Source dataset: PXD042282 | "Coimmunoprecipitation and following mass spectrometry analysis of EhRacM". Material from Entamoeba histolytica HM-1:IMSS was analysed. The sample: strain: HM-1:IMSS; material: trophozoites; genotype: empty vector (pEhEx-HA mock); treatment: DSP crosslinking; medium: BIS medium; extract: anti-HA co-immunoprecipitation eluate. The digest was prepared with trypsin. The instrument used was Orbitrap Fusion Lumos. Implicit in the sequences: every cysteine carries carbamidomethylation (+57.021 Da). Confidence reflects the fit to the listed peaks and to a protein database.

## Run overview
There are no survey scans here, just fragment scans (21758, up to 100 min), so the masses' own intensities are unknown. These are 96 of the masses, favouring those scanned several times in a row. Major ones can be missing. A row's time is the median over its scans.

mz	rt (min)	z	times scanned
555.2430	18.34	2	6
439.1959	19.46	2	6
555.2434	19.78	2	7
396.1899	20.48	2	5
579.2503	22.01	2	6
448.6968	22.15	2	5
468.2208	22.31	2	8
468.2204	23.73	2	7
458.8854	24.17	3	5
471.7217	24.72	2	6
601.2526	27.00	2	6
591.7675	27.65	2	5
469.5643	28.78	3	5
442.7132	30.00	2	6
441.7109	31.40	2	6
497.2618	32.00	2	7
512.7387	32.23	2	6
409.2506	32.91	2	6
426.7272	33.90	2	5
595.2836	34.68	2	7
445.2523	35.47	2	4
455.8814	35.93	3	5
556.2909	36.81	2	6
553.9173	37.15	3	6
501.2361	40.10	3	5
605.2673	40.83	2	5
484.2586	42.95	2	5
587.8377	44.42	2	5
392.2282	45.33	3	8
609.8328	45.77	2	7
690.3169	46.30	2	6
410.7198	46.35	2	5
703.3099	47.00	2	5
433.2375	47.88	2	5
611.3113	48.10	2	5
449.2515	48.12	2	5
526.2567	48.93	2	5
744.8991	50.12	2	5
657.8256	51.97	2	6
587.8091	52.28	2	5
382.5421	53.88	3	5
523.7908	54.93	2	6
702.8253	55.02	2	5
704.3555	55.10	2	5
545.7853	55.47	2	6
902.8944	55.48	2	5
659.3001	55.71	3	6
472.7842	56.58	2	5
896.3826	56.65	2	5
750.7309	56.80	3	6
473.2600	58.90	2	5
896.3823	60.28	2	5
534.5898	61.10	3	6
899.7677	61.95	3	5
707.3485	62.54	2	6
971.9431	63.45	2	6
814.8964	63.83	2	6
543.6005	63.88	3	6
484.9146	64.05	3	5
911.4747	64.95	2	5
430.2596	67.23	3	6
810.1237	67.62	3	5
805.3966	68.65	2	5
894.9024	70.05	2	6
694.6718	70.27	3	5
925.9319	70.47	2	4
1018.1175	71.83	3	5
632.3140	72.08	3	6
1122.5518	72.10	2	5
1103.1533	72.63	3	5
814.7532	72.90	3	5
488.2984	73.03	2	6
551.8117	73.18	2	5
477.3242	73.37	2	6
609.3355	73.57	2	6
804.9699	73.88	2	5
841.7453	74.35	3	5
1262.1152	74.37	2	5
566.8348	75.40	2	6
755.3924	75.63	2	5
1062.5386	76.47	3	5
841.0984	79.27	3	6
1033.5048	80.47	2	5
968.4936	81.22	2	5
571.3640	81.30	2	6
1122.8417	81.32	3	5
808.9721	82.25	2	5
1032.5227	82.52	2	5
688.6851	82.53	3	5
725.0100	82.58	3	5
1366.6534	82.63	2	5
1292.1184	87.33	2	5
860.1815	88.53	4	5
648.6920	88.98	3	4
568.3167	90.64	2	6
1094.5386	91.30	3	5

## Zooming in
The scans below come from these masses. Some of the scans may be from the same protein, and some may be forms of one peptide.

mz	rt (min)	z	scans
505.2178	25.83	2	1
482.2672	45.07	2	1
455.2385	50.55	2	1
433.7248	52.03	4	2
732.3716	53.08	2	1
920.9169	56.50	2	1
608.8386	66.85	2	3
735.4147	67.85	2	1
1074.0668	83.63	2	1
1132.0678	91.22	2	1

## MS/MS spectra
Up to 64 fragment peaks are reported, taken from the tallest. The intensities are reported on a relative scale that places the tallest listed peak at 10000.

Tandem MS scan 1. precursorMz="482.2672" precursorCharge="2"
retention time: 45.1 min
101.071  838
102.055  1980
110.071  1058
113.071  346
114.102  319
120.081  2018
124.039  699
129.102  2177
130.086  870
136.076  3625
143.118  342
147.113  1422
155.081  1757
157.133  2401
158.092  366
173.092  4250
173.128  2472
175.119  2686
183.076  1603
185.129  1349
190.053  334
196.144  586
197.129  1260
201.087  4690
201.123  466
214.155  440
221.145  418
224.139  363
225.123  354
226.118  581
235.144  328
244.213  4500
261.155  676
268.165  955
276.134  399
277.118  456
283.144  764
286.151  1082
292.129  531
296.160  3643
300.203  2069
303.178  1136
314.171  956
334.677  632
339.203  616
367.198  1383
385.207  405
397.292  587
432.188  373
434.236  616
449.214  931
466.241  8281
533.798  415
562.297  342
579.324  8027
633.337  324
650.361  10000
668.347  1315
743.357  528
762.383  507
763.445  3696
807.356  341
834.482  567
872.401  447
Proposed peptides:
* EALAIYQR (0.99)
Protein: Vacuolar protein sorting-associated protein 29 (EHI_025270, A0A8U0WPU6)
Fragment matches:
101.071 immonium Q
102.055 a(1)
136.076 immonium Y
157.133 int AL-CO
158.092 y(1)-NH3
173.092 a(2)
175.119 y(1)
183.076 b(2)-H2O
185.129 int AL
201.087 b(2)
286.151 y(2)-NH3
292.129 int YQ
296.160 b(3)-H2O
303.178 y(2)
314.171 b(3)
367.198 b(4)-H2O
385.207 b(4)
449.214 y(3)-NH3
466.241 y(3)
562.297 y(4)-NH3
579.324 y(4)
633.337 y(5)-NH3
650.361 y(5)
763.445 y(6)
834.482 y(7)

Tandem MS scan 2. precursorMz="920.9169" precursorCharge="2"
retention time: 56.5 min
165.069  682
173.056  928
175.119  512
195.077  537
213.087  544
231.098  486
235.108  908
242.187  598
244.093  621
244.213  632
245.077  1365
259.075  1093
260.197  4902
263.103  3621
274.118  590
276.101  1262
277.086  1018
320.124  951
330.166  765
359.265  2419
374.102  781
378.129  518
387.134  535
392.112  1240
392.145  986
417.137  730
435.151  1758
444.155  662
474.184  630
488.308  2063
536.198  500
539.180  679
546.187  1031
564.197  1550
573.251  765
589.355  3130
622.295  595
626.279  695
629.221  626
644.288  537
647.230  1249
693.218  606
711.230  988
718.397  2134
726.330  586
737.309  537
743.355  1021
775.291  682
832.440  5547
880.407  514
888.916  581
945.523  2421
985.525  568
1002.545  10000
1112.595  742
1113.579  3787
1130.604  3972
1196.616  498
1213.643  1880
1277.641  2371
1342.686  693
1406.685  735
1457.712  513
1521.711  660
Proposed peptides:
* GDFDEM(ox)QGLNETEVIK (0.99)
Protein: Vacuolar protein sorting-associated protein 29 (EHI_025270, A0A8U0WPU6)
Fragment matches:
173.056 b(2)
213.087 int ET-H2O
231.098 int ET
235.108 int DF-CO
242.187 y(2)-H2O
244.093 int NE
245.077 int DE
259.075 int EM(ox)-H2O
260.197 y(2)
263.103 int DF
276.101 int M(ox)Q
277.086 int EM(ox)
320.124 b(3)
330.166 int TEV
359.265 y(3)
374.102 int DEM(ox)-H2O
378.129 int DFD
392.112 int DEM(ox)
392.145 int FDE
417.137 b(4)-H2O
435.151 b(4)
474.184 int NETE
488.308 y(4)
536.198 a(5)
539.180 int FDEM(ox)
546.187 b(5)-H2O
564.197 b(5)
589.355 y(5)
647.230 b(6)-CH4SO
693.218 b(6)-H2O
711.230 b(6)
718.397 y(6)
775.291 b(7)-CH4SO
832.440 y(7)
888.916 precursor-CH4SO++
945.523 y(8)
985.525 y(9)-NH3
1002.545 y(9)
1112.595 y(10)-H2O
1113.579 y(10)-NH3
1130.604 y(10)
1213.643 y(11)-CH4SO
1277.641 y(11)
1342.686 y(12)-CH4SO
1406.685 y(12)
1457.712 y(13)-CH4SO
1521.711 y(13)

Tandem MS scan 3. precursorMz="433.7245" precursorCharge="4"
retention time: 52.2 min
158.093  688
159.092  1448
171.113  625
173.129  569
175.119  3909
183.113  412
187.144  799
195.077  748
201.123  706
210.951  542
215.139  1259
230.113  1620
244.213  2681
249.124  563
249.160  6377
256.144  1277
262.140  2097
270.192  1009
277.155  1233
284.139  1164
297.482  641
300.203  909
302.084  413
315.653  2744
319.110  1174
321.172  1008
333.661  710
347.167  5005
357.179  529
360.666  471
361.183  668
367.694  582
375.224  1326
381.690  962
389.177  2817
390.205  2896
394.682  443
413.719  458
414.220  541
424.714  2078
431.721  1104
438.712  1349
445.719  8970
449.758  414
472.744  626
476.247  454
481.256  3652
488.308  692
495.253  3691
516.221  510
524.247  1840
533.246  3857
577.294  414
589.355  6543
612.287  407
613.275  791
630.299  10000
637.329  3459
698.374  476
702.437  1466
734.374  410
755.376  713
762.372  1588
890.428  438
Proposed peptides:
* IGLM(ox)HGHQVIPWGDR (0.99)
Protein: Vacuolar protein sorting-associated protein 29 (EHI_025270, A0A8U0WPU6)
Fragment matches:
158.093 y(1)-NH3
159.092 immonium W
171.113 b(2)
175.119 y(1)
256.144 int PW-CO
284.139 int PW
297.482 b(8)+++
315.653 y(5)++
347.167 y(3)
381.690 b(7)++
445.719 b(8)++
495.253 b(9)++
516.221 y(4)-NH3
533.246 y(4)
612.287 y(5)-H2O
613.275 y(5)-NH3
630.299 y(5)
698.374 b(7)-CH4SO
734.374 a(7)
762.372 b(7)
890.428 b(8)

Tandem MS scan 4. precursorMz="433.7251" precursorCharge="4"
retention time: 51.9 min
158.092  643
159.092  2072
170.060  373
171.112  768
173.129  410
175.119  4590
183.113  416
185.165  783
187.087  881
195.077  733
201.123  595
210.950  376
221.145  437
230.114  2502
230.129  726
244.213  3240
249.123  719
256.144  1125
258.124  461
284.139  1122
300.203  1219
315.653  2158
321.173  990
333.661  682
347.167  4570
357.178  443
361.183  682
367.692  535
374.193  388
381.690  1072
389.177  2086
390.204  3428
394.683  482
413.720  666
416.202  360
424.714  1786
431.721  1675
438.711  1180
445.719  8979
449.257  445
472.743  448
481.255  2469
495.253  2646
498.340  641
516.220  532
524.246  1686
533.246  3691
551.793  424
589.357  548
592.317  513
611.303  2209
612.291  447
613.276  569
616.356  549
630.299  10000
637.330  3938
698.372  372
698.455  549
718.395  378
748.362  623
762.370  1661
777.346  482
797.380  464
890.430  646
Same precursor as scan 3 and at about the same time. Recurring here: that scan's b(8), b(8)++, b(9)++, y(1), y(3), y(4), y(5) and y(5)++.
Proposed peptides:
* IGLM(ox)HGHQVIPWGDR (0.99)
Protein: Vacuolar protein sorting-associated protein 29 (EHI_025270, A0A8U0WPU6)
Fragment matches:
158.092 y(1)-NH3
159.092 immonium W
171.112 b(2)
175.119 y(1)
256.144 int PW-CO
258.124 y(4)-H2O++
284.139 int PW
315.653 y(5)++
347.167 y(3)
381.690 b(7)++
445.719 b(8)++
495.253 b(9)++
516.220 y(4)-NH3
533.246 y(4)
551.793 b(10)++
612.291 y(5)-H2O
613.276 y(5)-NH3
630.299 y(5)
698.372 b(7)-CH4SO
762.370 b(7)
890.430 b(8)

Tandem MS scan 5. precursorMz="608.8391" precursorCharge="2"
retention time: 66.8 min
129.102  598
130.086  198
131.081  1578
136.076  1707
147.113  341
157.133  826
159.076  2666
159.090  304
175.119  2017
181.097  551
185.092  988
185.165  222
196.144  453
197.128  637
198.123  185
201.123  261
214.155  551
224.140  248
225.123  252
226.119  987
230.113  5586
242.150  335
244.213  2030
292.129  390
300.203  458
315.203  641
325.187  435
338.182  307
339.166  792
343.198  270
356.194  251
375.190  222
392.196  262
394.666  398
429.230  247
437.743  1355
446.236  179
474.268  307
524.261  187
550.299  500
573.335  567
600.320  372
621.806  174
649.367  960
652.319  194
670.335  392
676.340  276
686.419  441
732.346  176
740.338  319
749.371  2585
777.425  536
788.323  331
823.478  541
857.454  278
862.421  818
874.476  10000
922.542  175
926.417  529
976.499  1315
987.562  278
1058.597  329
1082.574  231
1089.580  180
Proposed peptides:
* SAAIPQVFLDR (0.99)
Protein: Vacuolar protein sorting-associated protein 29 (EHI_025270, A0A8U0WPU6)
Fragment matches:
131.081 a(2)
159.076 b(2)
175.119 y(1)
198.123 int PQ-CO
226.119 int PQ
230.113 b(3)
315.203 a(4)
325.187 y(5)++
343.198 b(4)
429.230 y(7)-NH3++
437.743 y(7)++
550.299 y(4)
600.320 precursor-NH3++
649.367 y(5)
777.425 y(6)
857.454 y(7)-NH3
874.476 y(7)
987.562 y(8)
1058.597 y(9)

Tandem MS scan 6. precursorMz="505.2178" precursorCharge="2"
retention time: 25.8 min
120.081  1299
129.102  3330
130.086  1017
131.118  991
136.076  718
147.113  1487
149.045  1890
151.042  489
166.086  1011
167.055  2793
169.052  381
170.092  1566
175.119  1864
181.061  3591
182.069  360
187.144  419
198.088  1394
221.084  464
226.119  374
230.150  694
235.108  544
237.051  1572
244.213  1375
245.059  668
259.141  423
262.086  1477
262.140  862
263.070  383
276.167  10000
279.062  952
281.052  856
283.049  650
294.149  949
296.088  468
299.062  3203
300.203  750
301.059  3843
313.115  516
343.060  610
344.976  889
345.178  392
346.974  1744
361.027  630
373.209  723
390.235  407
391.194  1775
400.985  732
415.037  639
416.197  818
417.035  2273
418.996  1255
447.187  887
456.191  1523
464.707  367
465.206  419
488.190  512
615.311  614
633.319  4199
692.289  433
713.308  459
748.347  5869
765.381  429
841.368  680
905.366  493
Proposed peptides:
* NM(ox)DELDTR (0.99)
Protein: Poly(A) polymerase (16.t00038, Q51D88)
Fragment matches:
175.119 y(1)
198.088 b(2)-CH4SO
245.059 b(2)-NH3
259.141 y(2)-NH3
262.086 b(2)
276.167 y(2)
313.115 b(3)-CH4SO
391.194 y(3)
615.311 y(5)-H2O
633.319 y(5)
748.347 y(6)

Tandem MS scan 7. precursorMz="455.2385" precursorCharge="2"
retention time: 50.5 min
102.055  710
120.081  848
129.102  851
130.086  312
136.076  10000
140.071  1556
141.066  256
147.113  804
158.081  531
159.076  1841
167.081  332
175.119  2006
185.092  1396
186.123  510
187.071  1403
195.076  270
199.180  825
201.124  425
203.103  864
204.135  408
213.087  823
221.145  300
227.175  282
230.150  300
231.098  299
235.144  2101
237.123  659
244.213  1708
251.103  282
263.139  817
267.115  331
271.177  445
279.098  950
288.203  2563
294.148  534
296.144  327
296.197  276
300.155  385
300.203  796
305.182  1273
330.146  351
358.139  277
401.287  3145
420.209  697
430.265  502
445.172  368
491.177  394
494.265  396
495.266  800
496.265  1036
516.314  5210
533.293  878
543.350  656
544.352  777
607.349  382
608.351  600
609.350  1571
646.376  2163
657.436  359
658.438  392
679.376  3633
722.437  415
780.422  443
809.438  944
Proposed peptides:
* ETYDILR (0.99)
Protein: Vacuolar protein sorting-associated protein 29 (EHI_025270, A0A8U0WPU6)
Fragment matches:
102.055 a(1)
136.076 immonium Y
175.119 y(1)
199.180 int IL-CO
203.103 a(2)
213.087 b(2)-H2O
227.175 int IL
231.098 b(2)
251.103 int YD-CO
271.177 y(2)-NH3
279.098 int YD
288.203 y(2)
401.287 y(3)
491.177 b(4)-H2O
516.314 y(4)
679.376 y(5)
780.422 y(6)
Probably mixed in: VYLLDTGK (2+, m/z 454.76): y(1) 147.113, y(2) 204.135, b(2) 263.139, y(3) 305.182, y(4) 420.209, y(5) 533.293, y(6) 646.376, y(7) 809.438

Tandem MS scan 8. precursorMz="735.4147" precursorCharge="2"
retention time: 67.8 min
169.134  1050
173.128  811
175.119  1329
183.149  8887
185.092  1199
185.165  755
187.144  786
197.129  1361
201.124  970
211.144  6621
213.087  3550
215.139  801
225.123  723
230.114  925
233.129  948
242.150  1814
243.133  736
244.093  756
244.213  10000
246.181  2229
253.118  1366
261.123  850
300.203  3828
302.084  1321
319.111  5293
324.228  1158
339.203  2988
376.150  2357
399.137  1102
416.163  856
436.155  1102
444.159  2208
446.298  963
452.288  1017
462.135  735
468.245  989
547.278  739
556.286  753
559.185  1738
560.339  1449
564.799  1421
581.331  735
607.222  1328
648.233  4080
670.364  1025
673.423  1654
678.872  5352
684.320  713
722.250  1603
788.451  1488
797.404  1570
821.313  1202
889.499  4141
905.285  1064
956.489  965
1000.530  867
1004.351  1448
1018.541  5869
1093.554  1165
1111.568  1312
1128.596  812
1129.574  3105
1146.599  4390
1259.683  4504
Proposed peptides:
* LPLQETDLNSLVK (0.99)
Protein: Uncharacterized protein (EHI_113590, B1N4L3)
Fragment matches:
173.128 int SL-CO
183.149 a(2)
201.124 int SL
211.144 b(2)
242.150 int LQ
246.181 y(2)
324.228 b(3)
339.203 int PLQ
446.298 y(4)
452.288 b(4)
468.245 int PLQE
560.339 y(5)
564.799 y(10)-H2O++
581.331 b(5)
670.364 y(12)-NH3++
673.423 y(6)
678.872 y(12)++
684.320 int PLQETD
788.451 y(7)
797.404 b(7)
889.499 y(8)
1000.530 y(9)-H2O
1018.541 y(9)
1093.554 b(10)-H2O
1111.568 b(10)
1128.596 y(10)-H2O
1129.574 y(10)-NH3
1146.599 y(10)
1259.683 y(11)

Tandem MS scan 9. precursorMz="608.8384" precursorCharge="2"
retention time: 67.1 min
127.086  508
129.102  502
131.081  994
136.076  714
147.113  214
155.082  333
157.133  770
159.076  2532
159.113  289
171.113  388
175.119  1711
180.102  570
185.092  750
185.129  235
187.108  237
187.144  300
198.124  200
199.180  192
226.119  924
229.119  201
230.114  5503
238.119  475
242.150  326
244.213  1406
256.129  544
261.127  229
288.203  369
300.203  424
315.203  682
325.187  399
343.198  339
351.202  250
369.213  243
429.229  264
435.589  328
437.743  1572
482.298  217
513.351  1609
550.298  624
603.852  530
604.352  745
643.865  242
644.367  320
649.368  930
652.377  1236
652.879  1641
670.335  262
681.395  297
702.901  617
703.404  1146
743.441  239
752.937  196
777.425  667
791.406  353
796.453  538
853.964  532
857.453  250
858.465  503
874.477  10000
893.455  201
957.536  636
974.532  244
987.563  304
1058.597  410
The same precursor as scan 5 and at about the same time. Recurring here: scan 5's y(4), y(5), y(5)++, y(6), y(7), y(7)++, y(8) and y(9).
Proposed peptides:
* SAAIPQVFLDR (0.99)
Protein: Vacuolar protein sorting-associated protein 29 (EHI_025270, A0A8U0WPU6)
Fragment matches:
131.081 a(2)
157.133 int AI-CO
159.076 b(2)
175.119 y(1)
185.129 int AI
198.124 int PQ-CO
226.119 int PQ
229.119 int LD
230.114 b(3)
315.203 a(4)
325.187 y(5)++
343.198 b(4)
429.229 y(7)-NH3++
437.743 y(7)++
550.298 y(4)
649.368 y(5)
777.425 y(6)
857.453 y(7)-NH3
874.477 y(7)
987.563 y(8)
1058.597 y(9)
Probably mixed in: GPTLIGALDSVTPPERPVDKPLR (4+, m/z 607.85): b(2) 155.082, b(3) 256.129, y(2) 288.203, b(4) 369.213, b(5) 482.298, y(4) 513.351

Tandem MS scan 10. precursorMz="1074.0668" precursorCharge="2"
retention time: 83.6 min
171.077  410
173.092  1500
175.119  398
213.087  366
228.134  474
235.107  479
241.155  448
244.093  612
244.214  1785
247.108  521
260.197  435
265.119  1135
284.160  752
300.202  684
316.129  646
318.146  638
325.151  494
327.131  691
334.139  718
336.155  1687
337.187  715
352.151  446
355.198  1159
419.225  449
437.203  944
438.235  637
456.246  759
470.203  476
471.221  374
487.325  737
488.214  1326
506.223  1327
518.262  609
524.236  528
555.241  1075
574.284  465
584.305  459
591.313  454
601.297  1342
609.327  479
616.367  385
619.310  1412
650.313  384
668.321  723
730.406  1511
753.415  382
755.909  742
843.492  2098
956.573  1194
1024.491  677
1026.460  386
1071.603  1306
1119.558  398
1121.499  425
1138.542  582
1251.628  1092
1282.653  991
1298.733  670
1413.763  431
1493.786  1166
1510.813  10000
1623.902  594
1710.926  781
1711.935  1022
Proposed peptides:
* TAYTSLPDNLDILNENILK (0.99)
Protein: Poly(A) polymerase (16.t00038, Q51D88)
Fragment matches:
173.092 b(2)
213.087 int PD
228.134 int NL
235.107 int AY
244.093 int NE
247.108 int YT-H2O
260.197 y(2)
265.119 int YT
318.146 b(3)-H2O
327.131 int PDN
334.139 int YTS-H2O
336.155 b(3)
352.151 int YTS
437.203 b(4)
456.246 int NLDI
471.221 int LNEN
487.325 y(4)
506.223 b(5)-H2O
524.236 b(5)
555.241 int PDNLD
616.367 y(5)
619.310 b(6)-H2O
668.321 int PDNLDI
730.406 y(6)
755.909 y(13)++
843.492 y(7)
956.573 y(8)
1071.603 y(9)
1298.733 y(11)
1413.763 y(12)
1493.786 y(13)-NH3
1510.813 y(13)
1623.902 y(14)
1710.926 y(15)
1711.935 y(15) 13C

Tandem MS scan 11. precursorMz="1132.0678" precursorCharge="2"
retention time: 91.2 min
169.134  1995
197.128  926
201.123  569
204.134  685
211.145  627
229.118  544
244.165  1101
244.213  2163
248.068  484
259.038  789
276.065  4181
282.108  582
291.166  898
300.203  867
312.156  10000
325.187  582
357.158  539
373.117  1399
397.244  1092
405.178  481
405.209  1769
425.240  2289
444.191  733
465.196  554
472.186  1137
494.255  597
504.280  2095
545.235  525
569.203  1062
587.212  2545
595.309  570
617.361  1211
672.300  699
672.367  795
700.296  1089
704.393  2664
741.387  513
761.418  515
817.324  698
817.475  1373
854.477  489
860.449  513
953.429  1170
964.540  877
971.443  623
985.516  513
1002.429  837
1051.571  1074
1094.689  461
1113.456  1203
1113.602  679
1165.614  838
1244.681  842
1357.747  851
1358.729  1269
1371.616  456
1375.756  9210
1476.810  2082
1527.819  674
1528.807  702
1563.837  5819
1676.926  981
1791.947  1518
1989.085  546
Proposed peptides:
* DCPVDISTPLNSFLSIVNSGK (0.99)
Protein: Poly(A) polymerase (16.t00038, Q51D88)
Fragment matches:
169.134 int PV-CO
197.128 int PV
201.123 int IS
204.134 y(2)
211.145 int PL
229.118 int DI
248.068 a(2)
276.065 b(2)
291.166 y(3)
312.156 int PVD
325.187 int PLN
357.158 int CPV
373.117 b(3)
405.209 y(4)
425.240 int PVDI
444.191 a(4)
472.186 b(4)
504.280 y(5)
569.203 b(5)-H2O
587.212 b(5)
617.361 y(6)
672.300 a(6)
672.367 int PLNSFL
700.296 b(6)
704.393 y(7)
817.475 y(8)
964.540 y(9)
1051.571 y(10)
1165.614 y(11)
1357.747 y(13)-H2O
1358.729 y(13)-NH3
1375.756 y(13)
1476.810 y(14)
1563.837 y(15)
1676.926 y(16)
1791.947 y(17)

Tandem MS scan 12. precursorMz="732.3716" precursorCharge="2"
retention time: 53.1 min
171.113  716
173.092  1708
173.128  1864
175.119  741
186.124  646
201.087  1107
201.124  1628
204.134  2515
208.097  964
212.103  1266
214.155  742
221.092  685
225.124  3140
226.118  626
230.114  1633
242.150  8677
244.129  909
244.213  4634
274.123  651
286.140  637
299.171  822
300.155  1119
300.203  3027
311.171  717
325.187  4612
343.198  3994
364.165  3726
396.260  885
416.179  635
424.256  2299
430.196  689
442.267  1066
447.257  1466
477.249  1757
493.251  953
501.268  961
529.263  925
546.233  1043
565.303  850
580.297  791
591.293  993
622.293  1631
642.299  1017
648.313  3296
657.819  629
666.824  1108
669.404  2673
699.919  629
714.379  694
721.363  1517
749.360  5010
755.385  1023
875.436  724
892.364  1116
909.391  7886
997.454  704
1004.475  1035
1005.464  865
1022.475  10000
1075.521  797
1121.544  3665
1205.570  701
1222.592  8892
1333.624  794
Proposed peptides:
* IQTVLCTGNLCGK (0.99)
Protein: Vacuolar protein sorting-associated protein 29 (EHI_025270, A0A8U0WPU6)
Fragment matches:
173.128 int TV-CO
186.124 y(2)-H2O
201.124 int TV
204.134 y(2)
212.103 int QT-H2O
214.155 a(2)
225.124 b(2)-NH3
230.114 int QT
242.150 b(2)
274.123 int LC
325.187 b(3)-H2O
343.198 b(3)
364.165 y(3)
424.256 b(4)-H2O
442.267 b(4)
477.249 y(4)
591.293 y(5)
648.313 y(6)
666.824 y(12)-H2O++
749.360 y(7)
892.364 y(8)-NH3
909.391 y(8)
1004.475 y(9)-H2O
1022.475 y(9)
1121.544 y(10)
1205.570 y(11)-NH3
1222.592 y(11)
1333.624 y(12)-NH3

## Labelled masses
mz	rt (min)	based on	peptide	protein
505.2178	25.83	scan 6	NM(ox)DELDTR	16.t00038
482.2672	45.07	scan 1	EALAIYQR	Vacuolar protein sorting-associated protein 29 (A0A8U0WPU6)
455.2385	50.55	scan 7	ETYDILR	Vacuolar protein sorting-associated protein 29 (A0A8U0WPU6)
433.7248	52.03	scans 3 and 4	IGLM(ox)HGHQVIPWGDR	Vacuolar protein sorting-associated protein 29 (A0A8U0WPU6)
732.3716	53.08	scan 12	IQTVLCTGNLCGK	Vacuolar protein sorting-associated protein 29 (A0A8U0WPU6)
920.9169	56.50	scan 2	GDFDEM(ox)QGLNETEVIK	Vacuolar protein sorting-associated protein 29 (A0A8U0WPU6)
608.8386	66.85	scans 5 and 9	SAAIPQVFLDR	Vacuolar protein sorting-associated protein 29 (A0A8U0WPU6)
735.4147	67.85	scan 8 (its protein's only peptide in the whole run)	LPLQETDLNSLVK	Uncharacterized protein (B1N4L3) (rests on one peptide)
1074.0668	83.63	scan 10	TAYTSLPDNLDILNENILK	16.t00038
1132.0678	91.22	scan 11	DCPVDISTPLNSFLSIVNSGK	16.t00038

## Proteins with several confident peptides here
- Scans 1, 2, 3, 4, 5, 7, 9 and 12: 6 peptides of Vacuolar protein sorting-associated protein 29 (EHI_025270, A0A8U0WPU6). These scans cover residues 15-25, 31-50, 61-76 and 82-104 of its 185 residues.
- Scans 6, 10 and 11: 3 peptides of Poly(A) polymerase (16.t00038, Q51D88). These scans cover residues 136-162 and 396-416 of its 522 residues.